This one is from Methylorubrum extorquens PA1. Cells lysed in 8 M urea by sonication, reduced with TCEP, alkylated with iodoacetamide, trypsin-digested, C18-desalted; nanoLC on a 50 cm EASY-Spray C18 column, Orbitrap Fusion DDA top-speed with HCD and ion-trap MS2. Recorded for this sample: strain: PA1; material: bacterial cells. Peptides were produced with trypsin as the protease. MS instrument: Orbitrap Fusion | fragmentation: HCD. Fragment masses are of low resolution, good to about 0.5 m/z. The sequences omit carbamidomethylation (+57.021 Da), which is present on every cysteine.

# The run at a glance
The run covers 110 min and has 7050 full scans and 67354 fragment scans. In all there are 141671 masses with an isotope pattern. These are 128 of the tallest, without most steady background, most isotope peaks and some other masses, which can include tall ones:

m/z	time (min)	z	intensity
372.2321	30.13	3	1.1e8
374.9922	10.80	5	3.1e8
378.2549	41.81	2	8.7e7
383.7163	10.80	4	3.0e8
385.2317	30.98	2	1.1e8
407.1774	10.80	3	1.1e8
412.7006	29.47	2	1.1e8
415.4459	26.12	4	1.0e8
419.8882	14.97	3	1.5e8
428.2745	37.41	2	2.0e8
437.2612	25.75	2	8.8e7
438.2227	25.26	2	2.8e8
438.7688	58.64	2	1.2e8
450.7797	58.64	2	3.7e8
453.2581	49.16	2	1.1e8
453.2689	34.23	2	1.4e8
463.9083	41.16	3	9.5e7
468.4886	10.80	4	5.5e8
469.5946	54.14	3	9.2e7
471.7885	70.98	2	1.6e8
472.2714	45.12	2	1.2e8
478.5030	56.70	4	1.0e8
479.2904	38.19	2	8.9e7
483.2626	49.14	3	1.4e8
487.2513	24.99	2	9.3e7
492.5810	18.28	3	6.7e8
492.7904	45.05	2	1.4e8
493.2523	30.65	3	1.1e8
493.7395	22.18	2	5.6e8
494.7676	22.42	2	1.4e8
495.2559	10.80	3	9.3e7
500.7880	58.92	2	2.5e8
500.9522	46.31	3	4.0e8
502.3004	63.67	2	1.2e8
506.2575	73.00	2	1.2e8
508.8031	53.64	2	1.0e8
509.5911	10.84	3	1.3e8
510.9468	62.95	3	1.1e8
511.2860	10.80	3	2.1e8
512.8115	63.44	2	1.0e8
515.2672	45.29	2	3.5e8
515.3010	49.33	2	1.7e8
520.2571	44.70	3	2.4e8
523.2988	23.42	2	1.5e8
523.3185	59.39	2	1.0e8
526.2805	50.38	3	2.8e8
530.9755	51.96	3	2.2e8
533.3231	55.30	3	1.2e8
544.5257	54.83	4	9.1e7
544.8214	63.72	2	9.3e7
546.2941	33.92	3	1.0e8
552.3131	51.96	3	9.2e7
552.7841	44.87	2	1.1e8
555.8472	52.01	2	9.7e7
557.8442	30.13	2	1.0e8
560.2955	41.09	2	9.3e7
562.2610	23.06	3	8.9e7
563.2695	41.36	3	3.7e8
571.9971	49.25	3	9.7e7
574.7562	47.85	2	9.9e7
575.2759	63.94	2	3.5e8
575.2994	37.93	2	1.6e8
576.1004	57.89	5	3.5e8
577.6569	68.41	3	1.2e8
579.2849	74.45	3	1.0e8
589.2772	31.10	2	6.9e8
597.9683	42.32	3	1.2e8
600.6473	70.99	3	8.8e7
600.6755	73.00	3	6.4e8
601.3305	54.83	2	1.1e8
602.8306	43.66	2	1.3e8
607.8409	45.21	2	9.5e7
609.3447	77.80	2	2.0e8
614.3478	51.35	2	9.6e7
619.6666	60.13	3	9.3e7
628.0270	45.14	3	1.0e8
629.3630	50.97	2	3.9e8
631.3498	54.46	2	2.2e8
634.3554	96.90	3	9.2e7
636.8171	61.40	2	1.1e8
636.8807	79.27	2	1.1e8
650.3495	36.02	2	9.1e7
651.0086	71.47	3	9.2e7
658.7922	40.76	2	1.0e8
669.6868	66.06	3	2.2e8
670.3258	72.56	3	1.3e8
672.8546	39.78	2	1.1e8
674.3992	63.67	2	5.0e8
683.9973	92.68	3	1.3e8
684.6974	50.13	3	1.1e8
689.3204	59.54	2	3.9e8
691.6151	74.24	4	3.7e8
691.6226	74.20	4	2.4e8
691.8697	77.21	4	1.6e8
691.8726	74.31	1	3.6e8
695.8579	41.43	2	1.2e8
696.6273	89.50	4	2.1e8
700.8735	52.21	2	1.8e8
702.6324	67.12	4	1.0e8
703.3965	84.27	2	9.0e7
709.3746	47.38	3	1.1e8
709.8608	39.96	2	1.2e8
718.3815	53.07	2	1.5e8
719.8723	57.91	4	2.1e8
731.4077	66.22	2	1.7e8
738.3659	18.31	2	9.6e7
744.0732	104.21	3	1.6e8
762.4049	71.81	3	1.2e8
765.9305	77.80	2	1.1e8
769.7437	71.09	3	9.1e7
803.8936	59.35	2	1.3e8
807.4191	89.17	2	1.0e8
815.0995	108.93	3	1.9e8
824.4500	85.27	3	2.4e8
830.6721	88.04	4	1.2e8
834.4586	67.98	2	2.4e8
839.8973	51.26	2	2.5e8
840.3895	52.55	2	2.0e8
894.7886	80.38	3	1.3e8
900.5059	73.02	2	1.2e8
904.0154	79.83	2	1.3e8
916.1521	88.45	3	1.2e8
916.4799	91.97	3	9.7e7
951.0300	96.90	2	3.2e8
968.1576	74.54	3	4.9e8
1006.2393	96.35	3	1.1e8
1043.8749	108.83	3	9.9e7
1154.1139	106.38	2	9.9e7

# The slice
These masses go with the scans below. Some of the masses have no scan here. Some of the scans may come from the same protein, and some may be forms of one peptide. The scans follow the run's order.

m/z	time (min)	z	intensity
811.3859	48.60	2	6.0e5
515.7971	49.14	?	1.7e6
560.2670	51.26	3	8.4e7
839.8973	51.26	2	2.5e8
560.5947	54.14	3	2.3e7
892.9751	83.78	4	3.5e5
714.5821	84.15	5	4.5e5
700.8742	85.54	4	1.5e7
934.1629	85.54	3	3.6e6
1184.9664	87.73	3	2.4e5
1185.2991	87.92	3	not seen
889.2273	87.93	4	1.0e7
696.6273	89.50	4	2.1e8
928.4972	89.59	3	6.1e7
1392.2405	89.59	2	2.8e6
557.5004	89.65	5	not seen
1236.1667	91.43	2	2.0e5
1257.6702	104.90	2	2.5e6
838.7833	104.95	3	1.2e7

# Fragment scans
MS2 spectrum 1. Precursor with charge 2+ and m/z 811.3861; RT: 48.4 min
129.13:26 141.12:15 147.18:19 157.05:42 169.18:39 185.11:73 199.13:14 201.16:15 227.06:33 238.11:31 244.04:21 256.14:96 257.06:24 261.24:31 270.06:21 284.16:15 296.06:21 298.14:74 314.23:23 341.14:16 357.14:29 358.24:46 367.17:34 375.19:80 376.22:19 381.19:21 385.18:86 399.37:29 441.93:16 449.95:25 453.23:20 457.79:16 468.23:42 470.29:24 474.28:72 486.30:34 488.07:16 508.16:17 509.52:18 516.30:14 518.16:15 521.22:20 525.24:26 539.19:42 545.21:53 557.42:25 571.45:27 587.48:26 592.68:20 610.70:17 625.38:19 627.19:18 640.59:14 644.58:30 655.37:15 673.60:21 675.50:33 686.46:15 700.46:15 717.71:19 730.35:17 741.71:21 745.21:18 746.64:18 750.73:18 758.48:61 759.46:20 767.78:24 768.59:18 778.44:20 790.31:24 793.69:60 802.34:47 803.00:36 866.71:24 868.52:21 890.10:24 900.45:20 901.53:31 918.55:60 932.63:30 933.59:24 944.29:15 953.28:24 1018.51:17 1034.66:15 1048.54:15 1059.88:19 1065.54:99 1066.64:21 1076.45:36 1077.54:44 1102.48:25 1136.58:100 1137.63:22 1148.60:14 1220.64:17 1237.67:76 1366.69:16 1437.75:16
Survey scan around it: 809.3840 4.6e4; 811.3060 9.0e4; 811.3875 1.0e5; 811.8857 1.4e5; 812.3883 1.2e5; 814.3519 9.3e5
Match: SPAETAFCNGLVNNK, secure
From: 5,6,7,8-tetrahydromethanopterin hydro-lyase (Mchl_2169, B7KXE2, Methylorubrum extorquens)
Ions assigned: {"y10": 1136.58, "y9": 1065.54, "b3": 256.14, "b4": 385.18, "y3": 375.19, "y11": 1237.67, "b2": 185.11, "y4": 474.28, "y7": 758.48, "y8": 918.55, "precursor-H2O++": 802.34, "y3-NH3": 358.24, "b5-H2O": 468.23, "a2": 157.05, "b6-H2O": 539.19, "b4-H2O": 367.17, "b5": 486.30, "b3-H2O": 238.11, "y2": 261.24, "a4 or y3-H2O": 357.14, "y1-H2O": 129.13, "y5": 587.48, "b6": 557.42, "y10 isotope": 1137.63, "y9 isotope": 1066.64, "y7 isotope": 759.46, "y1": 147.18, "y3 isotope": 376.22, "y11-NH3": 1220.64, "y13": 1437.75, "y12": 1366.69, "y9-NH3": 1048.54, "b11": 1148.60}

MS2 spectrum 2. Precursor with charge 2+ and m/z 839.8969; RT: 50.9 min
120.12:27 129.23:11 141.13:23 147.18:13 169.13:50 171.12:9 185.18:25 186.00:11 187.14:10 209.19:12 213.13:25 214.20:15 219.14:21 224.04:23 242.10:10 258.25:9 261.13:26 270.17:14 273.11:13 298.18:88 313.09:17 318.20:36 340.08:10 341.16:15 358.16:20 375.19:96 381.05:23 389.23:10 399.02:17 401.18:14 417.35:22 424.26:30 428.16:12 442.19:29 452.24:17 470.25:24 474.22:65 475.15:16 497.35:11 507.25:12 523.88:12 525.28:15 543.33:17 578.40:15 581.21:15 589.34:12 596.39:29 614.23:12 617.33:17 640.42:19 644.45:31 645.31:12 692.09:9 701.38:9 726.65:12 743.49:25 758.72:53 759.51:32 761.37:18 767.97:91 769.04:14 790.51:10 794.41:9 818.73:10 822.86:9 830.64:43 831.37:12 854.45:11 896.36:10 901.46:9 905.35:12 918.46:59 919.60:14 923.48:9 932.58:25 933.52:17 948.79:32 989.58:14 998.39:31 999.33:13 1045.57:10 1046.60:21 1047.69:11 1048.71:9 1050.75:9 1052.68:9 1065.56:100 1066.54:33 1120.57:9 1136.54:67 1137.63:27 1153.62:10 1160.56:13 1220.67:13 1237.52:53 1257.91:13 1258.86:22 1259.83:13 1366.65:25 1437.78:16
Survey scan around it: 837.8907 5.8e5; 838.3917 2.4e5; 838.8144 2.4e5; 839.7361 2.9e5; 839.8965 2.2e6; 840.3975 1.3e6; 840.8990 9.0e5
Against scan 1, this peptide measures about 57.02 Da heavier. Shared peaks include scan 1's y3, y4, y8, y9, y10, y11, y12 and y13. Shifted by that mass: that scan's b2 to 242.10 (b3 here), b3 to 313.09 (b4 here), b4 to 442.19 (b5 here), b5 to 543.33 (b6 here), b6 to 614.23 (b7 here).
Match: GSPAETAFCNGLVNNK, secure
From: 5,6,7,8-tetrahydromethanopterin hydro-lyase (Mchl_2169, B7KXE2, Methylorubrum extorquens)
Ions assigned: {"y9": 1065.56, "y3": 375.19, "y14++": 767.97, "y10": 1136.54, "y4": 474.22, "y8": 918.46, "y11": 1237.52, "precursor-H2O++": 830.64, "y9 isotope": 1066.54, "y6": 644.45, "b5-H2O": 424.26, "b5": 442.19, "y10 isotope": 1137.63, "imm F": 120.12, "y2": 261.13, "y12": 1366.65, "b3-H2O": 224.04, "y3-NH3": 358.16, "b8": 761.37, "b6": 543.33, "b4": 313.09, "y4 isotope": 475.15, "y13": 1437.78, "b6-H2O": 525.28, "y8 isotope": 919.60, "y1": 147.18, "y6 isotope": 645.31, "b7": 614.23, "b3": 242.10, "y8-NH3": 901.46}

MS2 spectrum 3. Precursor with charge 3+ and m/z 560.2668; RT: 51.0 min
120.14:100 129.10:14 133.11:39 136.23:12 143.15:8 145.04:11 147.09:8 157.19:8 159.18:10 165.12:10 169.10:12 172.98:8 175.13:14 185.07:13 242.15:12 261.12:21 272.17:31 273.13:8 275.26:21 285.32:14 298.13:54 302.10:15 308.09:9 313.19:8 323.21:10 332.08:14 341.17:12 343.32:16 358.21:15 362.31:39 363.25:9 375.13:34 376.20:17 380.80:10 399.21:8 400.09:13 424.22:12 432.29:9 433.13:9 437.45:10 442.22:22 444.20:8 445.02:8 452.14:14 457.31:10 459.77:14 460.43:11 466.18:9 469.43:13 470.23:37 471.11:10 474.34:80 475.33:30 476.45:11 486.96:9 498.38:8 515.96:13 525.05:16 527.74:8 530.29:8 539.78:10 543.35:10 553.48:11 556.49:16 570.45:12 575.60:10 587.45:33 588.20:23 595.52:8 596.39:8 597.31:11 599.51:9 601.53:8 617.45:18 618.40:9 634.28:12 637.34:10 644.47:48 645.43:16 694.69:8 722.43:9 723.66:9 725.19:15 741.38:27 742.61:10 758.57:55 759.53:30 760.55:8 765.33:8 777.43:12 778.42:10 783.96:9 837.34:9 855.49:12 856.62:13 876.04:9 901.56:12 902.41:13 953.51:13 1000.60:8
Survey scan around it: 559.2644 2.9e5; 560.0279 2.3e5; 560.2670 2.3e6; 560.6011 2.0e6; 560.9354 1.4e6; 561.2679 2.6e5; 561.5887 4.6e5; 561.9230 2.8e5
Same neutral mass as scan 2, in a different charge state and at about the same time. Recurring here: scan 2's b3, b4, b5, b6, y1, y3, y4 and y6.
Match: GSPAETAFCNGLVNNK, secure
From: 5,6,7,8-tetrahydromethanopterin hydro-lyase (Mchl_2169, B7KXE2, Methylorubrum extorquens)
Ions assigned: {"imm F": 120.14, "y4": 474.34, "y7": 758.57, "y6": 644.47, "y3": 375.13, "y5": 587.45, "b6++": 272.17, "y7 isotope": 759.53, "y4 isotope": 475.33, "b5": 442.22, "y6 isotope": 645.43, "y3-NH3": 358.21, "y8++": 459.77, "b5-H2O": 424.22, "b3": 242.15, "b2": 145.04, "y4-NH3": 457.31, "b6": 543.35, "y1": 147.09, "b4++": 157.19, "b4": 313.19}

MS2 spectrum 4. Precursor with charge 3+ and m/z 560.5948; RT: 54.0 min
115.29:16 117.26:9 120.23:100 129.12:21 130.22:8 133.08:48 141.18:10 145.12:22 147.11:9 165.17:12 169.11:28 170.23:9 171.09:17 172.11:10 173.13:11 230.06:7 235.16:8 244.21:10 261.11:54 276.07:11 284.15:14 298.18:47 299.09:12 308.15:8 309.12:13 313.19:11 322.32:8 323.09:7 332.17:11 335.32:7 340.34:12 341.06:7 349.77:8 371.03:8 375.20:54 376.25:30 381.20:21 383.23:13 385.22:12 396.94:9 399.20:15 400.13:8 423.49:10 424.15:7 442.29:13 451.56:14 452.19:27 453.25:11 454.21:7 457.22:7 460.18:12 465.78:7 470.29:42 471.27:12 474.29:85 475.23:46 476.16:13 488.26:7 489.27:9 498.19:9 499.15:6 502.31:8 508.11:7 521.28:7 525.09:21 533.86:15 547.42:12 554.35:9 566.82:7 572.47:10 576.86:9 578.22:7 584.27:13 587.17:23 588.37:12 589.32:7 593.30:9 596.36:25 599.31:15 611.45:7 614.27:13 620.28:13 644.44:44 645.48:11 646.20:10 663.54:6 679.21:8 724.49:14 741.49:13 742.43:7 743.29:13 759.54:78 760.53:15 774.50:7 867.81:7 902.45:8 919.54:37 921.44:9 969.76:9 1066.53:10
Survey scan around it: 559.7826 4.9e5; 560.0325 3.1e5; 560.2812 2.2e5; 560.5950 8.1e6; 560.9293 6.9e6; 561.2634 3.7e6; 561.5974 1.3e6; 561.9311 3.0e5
Relative to scan 2, this peptide measures about 0.98 Da heavier. The peaks in common include scan 2's b4, b5, b7, y1, y2, y3, y4 and y6.
Match: GSPAETAFCN[+0.9840]GLVNNK, probable
From: 5,6,7,8-tetrahydromethanopterin hydro-lyase (Mchl_2169, B7KXE2, Methylorubrum extorquens)
Ions assigned: {"imm F": 120.23, "y4": 474.29, "y7": 759.54, "y3": 375.20, "y2": 261.11, "y6": 644.44, "y8": 919.54, "b7-H2O": 596.36, "b2": 145.12, "y1-H2O": 129.12, "b8++": 381.20, "y9++": 533.86, "y7 isotope": 760.53, "b5": 442.29, "y7-H2O": 741.49, "b7": 614.27, "y8++": 460.18, "b11++": 547.42, "y6 isotope": 645.48, "b4": 313.19, "y9": 1066.53, "y2-NH3": 244.21, "b9": 921.44, "y1": 147.11, "y4-NH3": 457.22, "b5-H2O": 424.15}

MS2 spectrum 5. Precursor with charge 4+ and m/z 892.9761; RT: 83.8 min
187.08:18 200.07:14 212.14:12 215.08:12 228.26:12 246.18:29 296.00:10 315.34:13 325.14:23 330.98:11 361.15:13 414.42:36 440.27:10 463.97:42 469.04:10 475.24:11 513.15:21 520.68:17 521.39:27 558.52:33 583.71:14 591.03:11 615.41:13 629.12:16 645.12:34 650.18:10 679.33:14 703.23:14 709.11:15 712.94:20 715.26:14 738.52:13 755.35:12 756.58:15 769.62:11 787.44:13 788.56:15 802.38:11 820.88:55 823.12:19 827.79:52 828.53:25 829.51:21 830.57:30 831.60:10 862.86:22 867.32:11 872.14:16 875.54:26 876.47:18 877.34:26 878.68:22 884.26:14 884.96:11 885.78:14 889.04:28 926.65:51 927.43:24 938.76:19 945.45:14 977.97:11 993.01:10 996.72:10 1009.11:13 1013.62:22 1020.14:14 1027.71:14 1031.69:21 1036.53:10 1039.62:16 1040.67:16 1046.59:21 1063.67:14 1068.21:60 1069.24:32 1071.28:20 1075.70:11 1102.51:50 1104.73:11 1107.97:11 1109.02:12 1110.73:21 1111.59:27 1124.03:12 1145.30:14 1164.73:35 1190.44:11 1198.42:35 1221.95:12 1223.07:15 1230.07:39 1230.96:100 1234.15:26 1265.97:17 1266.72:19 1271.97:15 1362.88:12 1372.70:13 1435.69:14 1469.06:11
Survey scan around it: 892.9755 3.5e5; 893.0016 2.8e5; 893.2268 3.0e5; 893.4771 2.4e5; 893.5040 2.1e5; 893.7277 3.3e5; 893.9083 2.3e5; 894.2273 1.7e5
Match: HGFTSLLAVIAPNLPCKPNTLM[+15.9949]FNKVTINDAR, probable
From: 5,6,7,8-tetrahydromethanopterin hydro-lyase (Mchl_2169, B7KXE2, Methylorubrum extorquens)
Ions assigned: {"y18++": 1068.21, "y21+++": 820.88, "b8": 827.79, "b9": 926.65, "b9++": 463.97, "y21++": 1230.07, "b8++": 414.42, "y2": 246.18, "y9-NH3": 1013.62, "b11": 1110.73, "y22++": 1265.97, "b10++": 520.68, "b10": 1039.62, "y7": 788.56, "b7": 756.58, "b7-H2O": 738.52, "y3": 361.15, "y2-H2O": 228.26, "y4": 475.24}

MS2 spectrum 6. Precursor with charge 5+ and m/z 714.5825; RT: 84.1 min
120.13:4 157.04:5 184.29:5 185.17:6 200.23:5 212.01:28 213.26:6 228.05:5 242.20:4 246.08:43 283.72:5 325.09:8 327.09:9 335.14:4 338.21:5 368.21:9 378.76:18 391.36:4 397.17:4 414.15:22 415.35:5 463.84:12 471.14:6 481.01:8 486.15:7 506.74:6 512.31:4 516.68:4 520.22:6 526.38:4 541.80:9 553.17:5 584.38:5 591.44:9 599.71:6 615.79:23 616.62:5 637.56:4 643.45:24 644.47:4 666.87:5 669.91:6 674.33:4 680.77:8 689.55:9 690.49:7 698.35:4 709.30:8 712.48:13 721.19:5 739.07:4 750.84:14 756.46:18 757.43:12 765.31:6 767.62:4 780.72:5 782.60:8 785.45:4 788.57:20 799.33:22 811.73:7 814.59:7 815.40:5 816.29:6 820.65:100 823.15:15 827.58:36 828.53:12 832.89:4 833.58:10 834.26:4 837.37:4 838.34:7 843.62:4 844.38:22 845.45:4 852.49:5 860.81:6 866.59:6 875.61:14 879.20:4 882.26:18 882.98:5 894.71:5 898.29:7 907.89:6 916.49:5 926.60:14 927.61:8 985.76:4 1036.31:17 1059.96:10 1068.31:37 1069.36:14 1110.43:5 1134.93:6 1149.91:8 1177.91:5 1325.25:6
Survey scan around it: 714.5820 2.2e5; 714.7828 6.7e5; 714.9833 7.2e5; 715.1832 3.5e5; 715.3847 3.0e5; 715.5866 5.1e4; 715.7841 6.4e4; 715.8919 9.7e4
The same neutral mass as scan 5, in a different charge state and at about the same time. The peaks in common include scan 5's b7, b8, b9, b9++, y2, y7, y18++ and y21+++.
Match: HGFTSLLAVIAPNLPCKPNTLM[+15.9949]FNKVTINDAR, probable
From: 5,6,7,8-tetrahydromethanopterin hydro-lyase (Mchl_2169, B7KXE2, Methylorubrum extorquens)
Ions assigned: {"y21+++": 820.65, "y2": 246.08, "y18++": 1068.31, "b8": 827.58, "b6": 643.45, "y22+++": 844.38, "y7": 788.57, "b7++": 378.76, "y23+++": 882.26, "b7": 756.46, "y15++": 875.61, "b9": 926.60, "y18+++": 712.48, "b9++": 463.84, "b8 isotope": 828.53, "y6": 689.55, "b9 isotope": 927.61, "b5-H2O": 512.31, "b6 isotope": 644.47, "imm F": 120.13}

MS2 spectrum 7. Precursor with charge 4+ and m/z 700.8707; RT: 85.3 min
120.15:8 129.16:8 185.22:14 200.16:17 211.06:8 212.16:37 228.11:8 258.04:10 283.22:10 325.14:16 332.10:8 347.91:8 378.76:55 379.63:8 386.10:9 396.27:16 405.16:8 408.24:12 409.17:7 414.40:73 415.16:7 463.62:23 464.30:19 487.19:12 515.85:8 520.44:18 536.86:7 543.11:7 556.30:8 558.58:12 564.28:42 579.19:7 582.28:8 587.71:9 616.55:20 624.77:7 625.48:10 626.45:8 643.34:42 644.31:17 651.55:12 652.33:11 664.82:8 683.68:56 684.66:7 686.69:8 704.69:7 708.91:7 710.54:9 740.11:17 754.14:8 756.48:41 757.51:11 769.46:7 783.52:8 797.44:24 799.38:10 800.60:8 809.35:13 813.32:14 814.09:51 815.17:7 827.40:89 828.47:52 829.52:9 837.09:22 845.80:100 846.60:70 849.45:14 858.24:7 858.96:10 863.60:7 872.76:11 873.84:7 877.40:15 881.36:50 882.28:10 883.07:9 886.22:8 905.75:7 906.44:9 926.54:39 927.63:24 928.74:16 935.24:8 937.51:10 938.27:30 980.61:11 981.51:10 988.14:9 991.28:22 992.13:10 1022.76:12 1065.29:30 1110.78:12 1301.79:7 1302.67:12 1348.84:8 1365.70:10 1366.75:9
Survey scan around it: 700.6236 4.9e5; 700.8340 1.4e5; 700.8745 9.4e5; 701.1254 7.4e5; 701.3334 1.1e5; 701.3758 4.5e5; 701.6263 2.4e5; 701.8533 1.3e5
Against scan 5, the neutral mass is about 768.42 Da lighter. The peaks in common include scan 5's b7, b8, b8++, b9, b10++ and b11. Moved by the same mass, divided by the ion's charge: scan 5's y21++ to 845.80 (y14++ here), y21+++ to 564.28 (y14+++ here), y22++ to 881.36 (y15++ here).
Match: HGFTSLLAVIAPNLPCKPNTLM[+15.9949]FN[+0.9840]K, uncertain; alternatively HGFTSLLAVIAPNLPCKPN[+0.9840]TLM[+15.9949]FNK, outside chance; alternatively HGFTSLLAVIAPN[+0.9840]LPCKPNTLM[+15.9949]FNK, outside chance
These differ only in where the modification sits.
From: 5,6,7,8-tetrahydromethanopterin hydro-lyase (Mchl_2169, B7KXE2, Methylorubrum extorquens)
Ions assigned (best match): {"y14++": 845.80, "b8": 827.40, "b8++": 414.40, "b7++": 378.76, "b8 isotope": 828.47, "y15++": 881.36, "y14+++": 564.28, "b6": 643.34, "b7": 756.48, "b9": 926.54, "y16++": 938.27, "y13++": 797.44, "b9 isotope": 927.63, "b10++": 520.44, "b6 isotope": 644.31, "b11": 1110.78, "b7 isotope": 757.51, "imm F": 120.15, "y4": 556.30, "y1-H2O": 129.16, "b14-H2O++": 708.91}

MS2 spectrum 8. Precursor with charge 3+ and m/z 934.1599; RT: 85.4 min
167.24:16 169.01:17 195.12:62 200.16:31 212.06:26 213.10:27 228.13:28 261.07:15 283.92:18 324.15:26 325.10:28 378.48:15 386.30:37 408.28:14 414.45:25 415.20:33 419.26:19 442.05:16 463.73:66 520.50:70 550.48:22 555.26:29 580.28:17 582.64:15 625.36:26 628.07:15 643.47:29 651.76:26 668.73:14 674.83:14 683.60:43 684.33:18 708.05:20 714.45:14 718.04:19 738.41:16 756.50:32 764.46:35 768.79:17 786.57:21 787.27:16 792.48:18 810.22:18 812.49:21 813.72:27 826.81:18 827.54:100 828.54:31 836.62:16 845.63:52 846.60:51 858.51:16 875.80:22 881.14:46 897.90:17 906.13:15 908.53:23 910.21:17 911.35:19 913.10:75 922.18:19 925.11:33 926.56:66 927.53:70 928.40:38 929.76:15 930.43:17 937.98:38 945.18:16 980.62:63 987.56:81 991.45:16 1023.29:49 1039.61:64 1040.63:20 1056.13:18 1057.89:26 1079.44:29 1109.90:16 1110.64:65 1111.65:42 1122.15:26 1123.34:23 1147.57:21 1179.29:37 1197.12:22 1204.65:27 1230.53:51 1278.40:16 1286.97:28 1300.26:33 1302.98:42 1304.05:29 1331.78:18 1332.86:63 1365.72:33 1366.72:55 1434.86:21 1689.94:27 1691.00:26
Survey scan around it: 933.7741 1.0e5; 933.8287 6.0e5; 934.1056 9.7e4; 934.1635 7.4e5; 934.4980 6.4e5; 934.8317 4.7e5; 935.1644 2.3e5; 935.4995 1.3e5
Match: HGFTSLLAVIAPNLPCKPN[+0.9840]TLM[+15.9949]FNK, uncertain; alternatively HGFTSLLAVIAPN[+0.9840]LPCKPNTLM[+15.9949]FNK, outside chance; alternatively HGFTSLLAVIAPNLPCKPNTLM[+15.9949]FNK as its M+1 isotope, outside chance
From: 5,6,7,8-tetrahydromethanopterin hydro-lyase (Mchl_2169, B7KXE2, Methylorubrum extorquens), if the peptide is right
Ions assigned (best match): {"b8": 827.54, "y17++": 987.56, "b10++": 520.50, "b9": 926.56, "b9++": 463.73, "b11": 1110.64, "b10": 1039.61, "b2": 195.12, "y11": 1366.72, "y22++": 1230.53, "y18++": 1023.29, "b11 isotope": 1111.65, "y16++": 937.98, "b7": 756.50, "b8 isotope": 828.54, "b6": 643.47, "y4": 555.26, "b3-H2O": 324.15, "b6-H2O": 625.36, "b8++": 414.45, "b9-H2O": 908.53, "b22++": 1197.12, "b14": 1434.86, "b10 isotope": 1040.63, "b14++": 718.04, "b7-H2O": 738.41, "y2": 261.07, "y3": 408.28}

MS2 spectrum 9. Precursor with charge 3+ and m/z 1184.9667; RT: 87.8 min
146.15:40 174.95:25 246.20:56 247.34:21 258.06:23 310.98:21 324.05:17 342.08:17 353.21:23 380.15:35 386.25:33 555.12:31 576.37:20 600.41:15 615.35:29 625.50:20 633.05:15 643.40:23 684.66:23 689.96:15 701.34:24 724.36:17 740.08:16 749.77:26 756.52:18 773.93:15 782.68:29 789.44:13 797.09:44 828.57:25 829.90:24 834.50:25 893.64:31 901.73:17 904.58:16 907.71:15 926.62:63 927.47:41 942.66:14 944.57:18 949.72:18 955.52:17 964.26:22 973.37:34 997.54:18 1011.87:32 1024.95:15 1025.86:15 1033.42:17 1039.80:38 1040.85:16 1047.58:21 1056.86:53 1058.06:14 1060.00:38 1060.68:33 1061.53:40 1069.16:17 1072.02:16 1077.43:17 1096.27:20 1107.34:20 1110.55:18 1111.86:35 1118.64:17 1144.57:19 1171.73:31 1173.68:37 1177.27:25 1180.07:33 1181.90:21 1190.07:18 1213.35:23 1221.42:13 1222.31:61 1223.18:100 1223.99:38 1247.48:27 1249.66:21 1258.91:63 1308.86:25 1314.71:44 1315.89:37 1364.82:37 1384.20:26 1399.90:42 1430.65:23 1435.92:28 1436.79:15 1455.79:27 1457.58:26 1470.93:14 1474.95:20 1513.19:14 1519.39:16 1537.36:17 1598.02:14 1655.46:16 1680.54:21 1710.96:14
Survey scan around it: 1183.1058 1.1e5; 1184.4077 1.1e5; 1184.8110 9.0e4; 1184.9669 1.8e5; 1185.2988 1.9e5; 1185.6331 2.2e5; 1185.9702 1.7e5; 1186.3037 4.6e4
Compared with scan 5, this peptide measures about 16.00 Da lighter. Shared peaks include scan 5's b7, b9, b10, b11 and y2. Shifted by that mass, divided by the ion's charge: that scan's y18++ to 1060.00, y21++ to 1222.31.
Match: HGFTSLLAVIAPNLPCKPNTLMFNKVTINDAR, probable
From: 5,6,7,8-tetrahydromethanopterin hydro-lyase (Mchl_2169, B7KXE2, Methylorubrum extorquens)
Ions assigned: {"b9": 926.62, "y21++": 1222.31, "y2": 246.20, "b9 isotope": 927.47, "b10": 1039.80, "y18++": 1060.00, "y20++": 1173.68, "y17++": 1011.87, "y26++": 1455.79, "y11": 1308.86, "b6": 643.40, "b7": 756.52, "b11": 1110.55, "b17-H2O++": 901.73, "b3": 342.08, "b10 isotope": 1040.85}

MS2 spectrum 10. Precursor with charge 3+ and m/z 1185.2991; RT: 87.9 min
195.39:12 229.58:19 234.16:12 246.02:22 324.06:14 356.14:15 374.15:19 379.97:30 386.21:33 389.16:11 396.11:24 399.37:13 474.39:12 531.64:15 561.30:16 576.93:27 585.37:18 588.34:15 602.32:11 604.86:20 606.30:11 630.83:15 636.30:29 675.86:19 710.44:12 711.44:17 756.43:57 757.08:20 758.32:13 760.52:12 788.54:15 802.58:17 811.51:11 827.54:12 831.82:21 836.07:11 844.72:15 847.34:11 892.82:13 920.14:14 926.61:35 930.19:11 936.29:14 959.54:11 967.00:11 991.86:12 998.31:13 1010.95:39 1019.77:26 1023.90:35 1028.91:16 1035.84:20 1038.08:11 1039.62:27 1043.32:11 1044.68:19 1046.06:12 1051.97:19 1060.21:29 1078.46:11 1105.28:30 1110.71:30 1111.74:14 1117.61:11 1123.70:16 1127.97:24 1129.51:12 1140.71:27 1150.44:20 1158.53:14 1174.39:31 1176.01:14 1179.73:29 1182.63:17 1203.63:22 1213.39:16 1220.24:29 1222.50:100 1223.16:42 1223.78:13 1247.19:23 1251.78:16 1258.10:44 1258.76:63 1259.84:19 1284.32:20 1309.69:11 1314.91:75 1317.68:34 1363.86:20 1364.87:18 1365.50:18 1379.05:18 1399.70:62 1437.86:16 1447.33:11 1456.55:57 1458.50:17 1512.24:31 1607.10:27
Relative to scan 9, this peptide measures about 1.00 Da heavier. Recurring here: scan 9's b7, b9, b10, b11, y18++ and y21++.
Match: HGFTSLLAVIAPN[+0.9840]LPCKPNTLMFNKVTINDAR, uncertain; alternatively HGFTSLLAVIAPNLPCKPNTLMFN[+0.9840]KVTINDAR, outside chance; alternatively HGFTSLLAVIAPNLPCKPN[+0.9840]TLMFNKVTINDAR, outside chance
These differ only in where the modification sits.
From: 5,6,7,8-tetrahydromethanopterin hydro-lyase (Mchl_2169, B7KXE2, Methylorubrum extorquens), if the peptide is right
Ions assigned (best match): {"y21++": 1222.50, "y23++": 1314.91, "y25++": 1399.70, "y26++": 1456.55, "b7": 756.43, "y22++": 1258.10, "b9": 926.61, "y20++": 1174.39, "b11": 1110.71, "y18++": 1060.21, "y29++": 1607.10, "b10": 1039.62, "b21++": 1123.70, "y5": 588.34, "y7": 788.54, "b11 isotope": 1111.74, "b8": 827.54, "b18++": 959.54, "b16++": 847.34}

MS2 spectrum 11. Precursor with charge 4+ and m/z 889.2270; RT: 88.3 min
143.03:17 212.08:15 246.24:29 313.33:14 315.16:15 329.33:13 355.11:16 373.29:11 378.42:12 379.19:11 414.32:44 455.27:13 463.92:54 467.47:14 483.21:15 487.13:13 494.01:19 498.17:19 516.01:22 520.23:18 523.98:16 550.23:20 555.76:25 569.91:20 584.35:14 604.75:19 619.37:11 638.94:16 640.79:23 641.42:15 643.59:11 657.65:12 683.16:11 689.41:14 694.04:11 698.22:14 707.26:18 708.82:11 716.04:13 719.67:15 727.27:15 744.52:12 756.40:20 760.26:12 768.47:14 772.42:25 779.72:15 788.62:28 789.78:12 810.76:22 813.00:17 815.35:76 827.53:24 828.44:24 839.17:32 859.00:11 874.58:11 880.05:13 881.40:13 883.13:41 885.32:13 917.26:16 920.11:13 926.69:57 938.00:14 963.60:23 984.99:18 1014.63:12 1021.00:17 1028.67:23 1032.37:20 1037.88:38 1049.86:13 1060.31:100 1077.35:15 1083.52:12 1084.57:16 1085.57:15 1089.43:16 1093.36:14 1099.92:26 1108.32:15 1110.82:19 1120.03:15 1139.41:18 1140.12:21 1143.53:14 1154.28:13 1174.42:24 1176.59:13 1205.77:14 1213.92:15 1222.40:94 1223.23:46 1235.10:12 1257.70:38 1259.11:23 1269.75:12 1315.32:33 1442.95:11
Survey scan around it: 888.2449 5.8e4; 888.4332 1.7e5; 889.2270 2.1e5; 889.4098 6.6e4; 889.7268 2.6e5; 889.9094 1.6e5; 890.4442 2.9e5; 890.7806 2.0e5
Match: HGFTSLLAVIAPNLPCKPNTLMFNKVTINDAR as its M+1 isotope, outside chance
From: 5,6,7,8-tetrahydromethanopterin hydro-lyase (Mchl_2169, B7KXE2, Methylorubrum extorquens), if the peptide is right
Ions assigned: {"y18++": 1060.31, "y21++": 1222.40, "y21+++": 815.35, "b9": 926.69, "b9++": 463.92, "b8++": 414.32, "y28+++": 1037.88, "y22++": 1257.70, "y22+++": 839.17, "y2": 246.24, "y7": 788.62, "b8": 827.53, "y9++": 516.01, "b7": 756.40, "b11": 1110.82, "b12++": 604.75, "y6": 689.41, "y7 isotope": 789.78, "b6": 643.59}

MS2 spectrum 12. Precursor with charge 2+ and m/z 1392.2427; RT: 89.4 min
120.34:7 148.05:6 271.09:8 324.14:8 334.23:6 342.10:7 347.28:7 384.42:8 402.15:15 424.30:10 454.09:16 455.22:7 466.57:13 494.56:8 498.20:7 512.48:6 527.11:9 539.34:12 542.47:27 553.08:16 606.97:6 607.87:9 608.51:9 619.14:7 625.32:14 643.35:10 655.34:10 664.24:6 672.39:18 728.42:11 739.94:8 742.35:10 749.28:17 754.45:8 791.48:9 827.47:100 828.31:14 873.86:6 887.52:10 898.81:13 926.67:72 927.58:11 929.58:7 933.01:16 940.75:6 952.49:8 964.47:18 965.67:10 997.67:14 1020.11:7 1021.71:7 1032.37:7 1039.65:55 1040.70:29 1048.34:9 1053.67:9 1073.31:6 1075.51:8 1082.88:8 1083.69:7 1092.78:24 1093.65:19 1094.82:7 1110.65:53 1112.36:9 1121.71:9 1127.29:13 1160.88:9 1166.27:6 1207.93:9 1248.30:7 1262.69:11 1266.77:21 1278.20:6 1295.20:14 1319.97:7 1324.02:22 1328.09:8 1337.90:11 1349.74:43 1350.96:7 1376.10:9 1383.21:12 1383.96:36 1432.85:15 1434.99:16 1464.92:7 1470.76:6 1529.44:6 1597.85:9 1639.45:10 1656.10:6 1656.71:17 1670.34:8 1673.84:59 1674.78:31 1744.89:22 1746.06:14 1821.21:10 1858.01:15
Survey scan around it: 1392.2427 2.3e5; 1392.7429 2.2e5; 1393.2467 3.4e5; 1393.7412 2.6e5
Relative to scan 9, this peptide measures about 769.41 Da lighter. Recurring here: that scan's b3, b6, b9, b10 and b11. Moved by the same mass: scan 9's y11 to 539.34 (y4 here).
Match: HGFTSLLAVIAPNLPCKPNTLMFNK, secure
From: 5,6,7,8-tetrahydromethanopterin hydro-lyase (Mchl_2169, B7KXE2, Methylorubrum extorquens)
Ions assigned: {"b8": 827.47, "b9": 926.67, "y14": 1673.84, "b10": 1039.65, "b11": 1110.65, "y11": 1349.74, "y14 isotope": 1674.78, "b10 isotope": 1040.70, "y9 or b11-H2O": 1092.78, "y15": 1744.89, "y24++": 1324.02, "y8": 964.47, "b14": 1434.99, "y16": 1858.01, "y15 isotope": 1746.06, "y23++": 1295.20, "b8 isotope": 828.31, "b6-H2O": 625.32, "y4": 539.34, "precursor-H2O++": 1383.21, "a7": 728.42, "b9 isotope": 927.58, "b6": 643.35, "b3-H2O": 324.14, "y9-NH3": 1075.51, "b3": 342.10, "y16++": 929.58, "b10-H2O": 1021.71}

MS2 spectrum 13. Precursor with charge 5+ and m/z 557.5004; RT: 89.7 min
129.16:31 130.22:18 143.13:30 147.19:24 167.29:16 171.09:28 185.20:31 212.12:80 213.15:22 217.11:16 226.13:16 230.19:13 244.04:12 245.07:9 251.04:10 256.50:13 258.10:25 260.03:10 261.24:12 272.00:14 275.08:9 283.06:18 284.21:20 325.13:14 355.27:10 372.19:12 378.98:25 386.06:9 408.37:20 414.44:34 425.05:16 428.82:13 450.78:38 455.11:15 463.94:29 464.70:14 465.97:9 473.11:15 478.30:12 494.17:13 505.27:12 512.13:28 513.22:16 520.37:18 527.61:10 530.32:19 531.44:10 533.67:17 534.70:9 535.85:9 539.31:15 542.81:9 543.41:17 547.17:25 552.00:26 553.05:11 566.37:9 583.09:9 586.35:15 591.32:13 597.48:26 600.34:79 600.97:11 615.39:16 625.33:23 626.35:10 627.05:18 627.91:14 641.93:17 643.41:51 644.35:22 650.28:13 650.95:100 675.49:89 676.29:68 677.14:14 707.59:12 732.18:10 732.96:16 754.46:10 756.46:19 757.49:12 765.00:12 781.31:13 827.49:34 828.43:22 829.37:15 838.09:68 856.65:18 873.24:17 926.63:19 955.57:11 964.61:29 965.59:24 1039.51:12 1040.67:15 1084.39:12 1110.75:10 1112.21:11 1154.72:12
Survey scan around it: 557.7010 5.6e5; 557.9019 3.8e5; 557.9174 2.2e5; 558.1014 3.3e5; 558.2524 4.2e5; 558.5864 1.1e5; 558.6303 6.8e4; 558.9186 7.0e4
Same neutral mass as scan 12, at another charge and at about the same time. The peaks in common include scan 12's b6, b8, b9, b11, y4 and y8.
Match: HGFTSLLAVIAPNLPCKPNTLMFNK, secure
From: 5,6,7,8-tetrahydromethanopterin hydro-lyase (Mchl_2169, B7KXE2, Methylorubrum extorquens)
Ions assigned: {"y11++": 675.49, "b6": 643.41, "b8++": 414.44, "b8": 827.49, "y1-H2O": 129.16, "b9++": 463.94, "y8": 964.61, "b7++": 378.98, "y1": 147.19, "b6-H2O": 625.33, "b8 isotope": 828.43, "b6 isotope": 644.35, "y3": 408.37, "b7": 756.46, "b9": 926.63, "b5": 530.32, "y15++": 873.24, "y4": 539.31, "y2": 261.24, "b7 isotope": 757.49, "y12++": 732.18, "b11": 1110.75, "b6-H2O isotope": 626.35}

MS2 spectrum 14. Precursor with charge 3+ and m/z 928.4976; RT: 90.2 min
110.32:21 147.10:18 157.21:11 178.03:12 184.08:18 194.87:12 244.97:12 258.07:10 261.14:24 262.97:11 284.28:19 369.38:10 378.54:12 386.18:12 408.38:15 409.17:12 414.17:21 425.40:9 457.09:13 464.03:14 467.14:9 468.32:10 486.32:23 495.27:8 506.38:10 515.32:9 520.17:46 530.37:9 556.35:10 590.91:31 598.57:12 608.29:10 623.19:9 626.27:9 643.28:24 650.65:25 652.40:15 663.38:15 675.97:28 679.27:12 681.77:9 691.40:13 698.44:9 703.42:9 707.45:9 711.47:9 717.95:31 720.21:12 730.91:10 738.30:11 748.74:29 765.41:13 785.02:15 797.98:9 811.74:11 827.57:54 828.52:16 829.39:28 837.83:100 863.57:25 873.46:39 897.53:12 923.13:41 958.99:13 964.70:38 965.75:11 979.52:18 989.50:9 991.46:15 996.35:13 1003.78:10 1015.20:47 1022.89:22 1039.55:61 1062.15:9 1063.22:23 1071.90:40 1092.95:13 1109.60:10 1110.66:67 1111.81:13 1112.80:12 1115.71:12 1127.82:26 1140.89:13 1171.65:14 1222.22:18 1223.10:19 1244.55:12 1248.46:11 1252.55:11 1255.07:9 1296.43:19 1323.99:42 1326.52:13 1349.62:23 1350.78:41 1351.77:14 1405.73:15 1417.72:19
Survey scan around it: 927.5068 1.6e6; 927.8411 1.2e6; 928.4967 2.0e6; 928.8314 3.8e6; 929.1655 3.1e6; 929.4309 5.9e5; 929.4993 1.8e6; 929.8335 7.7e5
Same neutral mass as scan 12, in a different charge state. Shared peaks include scan 12's b6, b8, b10, b11, y11 and y24++.
Match: HGFTSLLAVIAPNLPCKPNTLMFNK, secure
From: 5,6,7,8-tetrahydromethanopterin hydro-lyase (Mchl_2169, B7KXE2, Methylorubrum extorquens)
Ions assigned: {"y14++": 837.83, "b11": 1110.66, "b10": 1039.55, "b8": 827.57, "b10++": 520.17, "y24++": 1323.99, "b14++": 717.95, "y20++": 1127.82, "b6": 643.28, "y2": 261.14, "y11": 1349.62, "b8++": 414.17, "y1": 147.10, "y17++": 979.52, "b8 isotope": 828.52, "y5": 652.40, "b11 isotope": 1111.81, "b18++": 958.99, "y10": 1252.55}

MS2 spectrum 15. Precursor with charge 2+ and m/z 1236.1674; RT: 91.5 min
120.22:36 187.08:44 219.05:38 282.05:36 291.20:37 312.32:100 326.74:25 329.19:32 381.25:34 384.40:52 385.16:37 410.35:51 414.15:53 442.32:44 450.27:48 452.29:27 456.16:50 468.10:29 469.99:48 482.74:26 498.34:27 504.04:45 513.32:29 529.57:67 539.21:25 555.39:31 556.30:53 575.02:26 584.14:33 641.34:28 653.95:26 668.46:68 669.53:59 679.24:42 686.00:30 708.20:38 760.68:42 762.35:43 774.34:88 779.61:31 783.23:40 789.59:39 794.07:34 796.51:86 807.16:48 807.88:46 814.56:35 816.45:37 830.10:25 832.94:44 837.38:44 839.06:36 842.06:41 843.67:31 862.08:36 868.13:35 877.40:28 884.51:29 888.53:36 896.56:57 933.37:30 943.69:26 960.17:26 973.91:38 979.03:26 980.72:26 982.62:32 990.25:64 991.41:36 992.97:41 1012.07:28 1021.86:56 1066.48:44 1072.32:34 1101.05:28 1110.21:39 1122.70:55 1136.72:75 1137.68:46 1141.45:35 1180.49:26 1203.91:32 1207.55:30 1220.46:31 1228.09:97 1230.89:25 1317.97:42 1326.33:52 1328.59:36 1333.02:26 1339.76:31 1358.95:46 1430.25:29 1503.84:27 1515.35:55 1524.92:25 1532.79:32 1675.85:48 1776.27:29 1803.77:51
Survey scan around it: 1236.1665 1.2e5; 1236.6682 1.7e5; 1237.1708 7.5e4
Match: VQVGEALVGDGNEVAHIDLIIGPR, secure
From: 5,6,7,8-tetrahydromethanopterin hydro-lyase (Mchl_2169, B7KXE2, Methylorubrum extorquens)
Ions assigned: {"b8": 796.51, "y6": 668.46, "y8": 896.56, "y22++": 1122.70, "y16": 1675.85, "y4": 442.32, "y3": 329.19, "y5": 555.39, "b5": 513.32, "b22++": 1101.05, "y14": 1503.84}

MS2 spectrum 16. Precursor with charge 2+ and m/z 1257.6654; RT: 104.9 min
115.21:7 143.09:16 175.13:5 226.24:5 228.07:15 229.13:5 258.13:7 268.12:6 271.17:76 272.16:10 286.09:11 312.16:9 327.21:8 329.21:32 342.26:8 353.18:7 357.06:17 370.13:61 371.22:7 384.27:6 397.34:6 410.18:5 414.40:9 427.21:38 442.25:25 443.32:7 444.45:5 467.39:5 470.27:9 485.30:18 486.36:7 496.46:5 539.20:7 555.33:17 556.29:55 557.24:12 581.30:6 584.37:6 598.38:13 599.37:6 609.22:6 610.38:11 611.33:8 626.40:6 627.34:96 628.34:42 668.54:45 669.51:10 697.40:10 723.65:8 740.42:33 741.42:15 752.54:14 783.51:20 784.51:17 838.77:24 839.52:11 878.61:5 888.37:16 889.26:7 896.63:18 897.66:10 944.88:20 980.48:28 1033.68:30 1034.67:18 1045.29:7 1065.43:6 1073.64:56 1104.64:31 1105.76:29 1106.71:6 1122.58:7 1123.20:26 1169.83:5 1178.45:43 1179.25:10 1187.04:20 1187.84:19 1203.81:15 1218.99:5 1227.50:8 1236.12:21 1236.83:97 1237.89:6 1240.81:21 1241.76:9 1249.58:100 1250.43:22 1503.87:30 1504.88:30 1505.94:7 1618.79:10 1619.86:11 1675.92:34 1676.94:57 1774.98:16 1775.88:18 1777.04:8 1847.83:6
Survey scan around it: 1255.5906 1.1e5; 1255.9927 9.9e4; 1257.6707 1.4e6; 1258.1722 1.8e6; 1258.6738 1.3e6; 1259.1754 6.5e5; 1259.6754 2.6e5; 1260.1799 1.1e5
Against scan 15, the neutral mass is about 43.00 Da heavier. Shared peaks include that scan's y3, y4, y5, y6, y8, y14 and y16. Shifted by that mass: scan 15's b5 to 556.29, b8 to 839.52.
Match: [+43.0058]-VQVGEALVGDGNEVAHIDLIIGPR, probable
From: 5,6,7,8-tetrahydromethanopterin hydro-lyase (Mchl_2169, B7KXE2, Methylorubrum extorquens)
Ions assigned: {"precursor-NH3++": 1249.58, "b6": 627.34, "b2": 271.17, "b3": 370.13, "b5": 556.29, "y6": 668.54, "b6 isotope": 628.34, "b4": 427.21, "y16": 1675.92, "b7": 740.42, "y3": 329.21, "y10": 1104.64, "y14 isotope": 1504.88, "y14": 1503.87, "y9": 1033.68, "b19++ or y19++": 980.48, "y4": 442.25, "y16++": 838.77, "y7": 783.51, "y18++": 944.88, "y17 isotope": 1775.88, "y8": 896.63, "y9 isotope": 1034.67, "y5": 555.33, "y17": 1774.98, "b1": 143.09, "b7 isotope": 741.42, "y11": 1203.81, "y14++": 752.54, "b5 isotope": 557.24, "b6-NH3": 610.38, "b8": 839.52, "y6 isotope": 669.51, "y8 isotope": 897.66, "y2": 272.16, "b16 or y15": 1618.79, "y3-NH3": 312.16, "a3": 342.26, "y4 isotope": 443.32, "b3-NH3": 353.18, "b5-NH3": 539.20, "b3 isotope": 371.22, "a1": 115.21, "b6-H2O": 609.22, "b4-NH3": 410.18, "y1": 175.13}

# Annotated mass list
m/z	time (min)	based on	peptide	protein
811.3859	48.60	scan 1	SPAETAFCNGLVNNK	5,6,7,8-tetrahydromethanopterin hydro-lyase (B7KXE2)
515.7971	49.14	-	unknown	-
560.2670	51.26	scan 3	GSPAETAFCNGLVNNK	5,6,7,8-tetrahydromethanopterin hydro-lyase (B7KXE2)
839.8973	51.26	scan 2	GSPAETAFCNGLVNNK	5,6,7,8-tetrahydromethanopterin hydro-lyase (B7KXE2)
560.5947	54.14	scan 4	GSPAETAFCN[+0.9840]GLVNNK	5,6,7,8-tetrahydromethanopterin hydro-lyase (B7KXE2)
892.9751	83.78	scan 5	HGFTSLLAVIAPNLPCKPNTLM[+15.9949]FNKVTINDAR	5,6,7,8-tetrahydromethanopterin hydro-lyase (B7KXE2)
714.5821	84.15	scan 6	HGFTSLLAVIAPNLPCKPNTLM[+15.9949]FNKVTINDAR	5,6,7,8-tetrahydromethanopterin hydro-lyase (B7KXE2)
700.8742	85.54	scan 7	HGFTSLLAVIAPNLPCKPNTLM[+15.9949]FN[+0.9840]K (site uncertain)	5,6,7,8-tetrahydromethanopterin hydro-lyase (B7KXE2)
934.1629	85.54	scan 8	HGFTSLLAVIAPNLPCKPN[+0.9840]TLM[+15.9949]FNK (only a guess)	5,6,7,8-tetrahydromethanopterin hydro-lyase (B7KXE2), if the peptide is right
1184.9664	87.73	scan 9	HGFTSLLAVIAPNLPCKPNTLMFNKVTINDAR	5,6,7,8-tetrahydromethanopterin hydro-lyase (B7KXE2)
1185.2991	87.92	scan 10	HGFTSLLAVIAPN[+0.9840]LPCKPNTLMFNKVTINDAR (uncertain)	5,6,7,8-tetrahydromethanopterin hydro-lyase (B7KXE2), if the peptide is right
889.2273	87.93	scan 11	HGFTSLLAVIAPNLPCKPNTLMFNKVTINDAR as its M+1 isotope (only a guess)	5,6,7,8-tetrahydromethanopterin hydro-lyase (B7KXE2), if the peptide is right
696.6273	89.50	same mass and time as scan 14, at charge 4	HGFTSLLAVIAPNLPCKPNTLMFNK	5,6,7,8-tetrahydromethanopterin hydro-lyase (B7KXE2)
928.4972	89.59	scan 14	HGFTSLLAVIAPNLPCKPNTLMFNK	5,6,7,8-tetrahydromethanopterin hydro-lyase (B7KXE2)
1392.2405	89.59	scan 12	HGFTSLLAVIAPNLPCKPNTLMFNK	5,6,7,8-tetrahydromethanopterin hydro-lyase (B7KXE2)
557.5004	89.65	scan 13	HGFTSLLAVIAPNLPCKPNTLMFNK	5,6,7,8-tetrahydromethanopterin hydro-lyase (B7KXE2)
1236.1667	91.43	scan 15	VQVGEALVGDGNEVAHIDLIIGPR	5,6,7,8-tetrahydromethanopterin hydro-lyase (B7KXE2)
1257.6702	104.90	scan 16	[+43.0058]-VQVGEALVGDGNEVAHIDLIIGPR	5,6,7,8-tetrahydromethanopterin hydro-lyase (B7KXE2)
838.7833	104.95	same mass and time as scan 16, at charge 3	[+43.0058]-VQVGEALVGDGNEVAHIDLIIGPR	5,6,7,8-tetrahydromethanopterin hydro-lyase (B7KXE2)

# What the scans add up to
- Scans 1, 2, 3, 4, 5, 6, 7, 9, 12, 13, 14, 15 and 16: 5 peptides of 5,6,7,8-tetrahydromethanopterin hydro-lyase (Mchl_2169, B7KXE2, Methylorubrum extorquens). These scans cover residues 7-78 of its 170 residues. Scans 8, 10 and 11 may belong here too.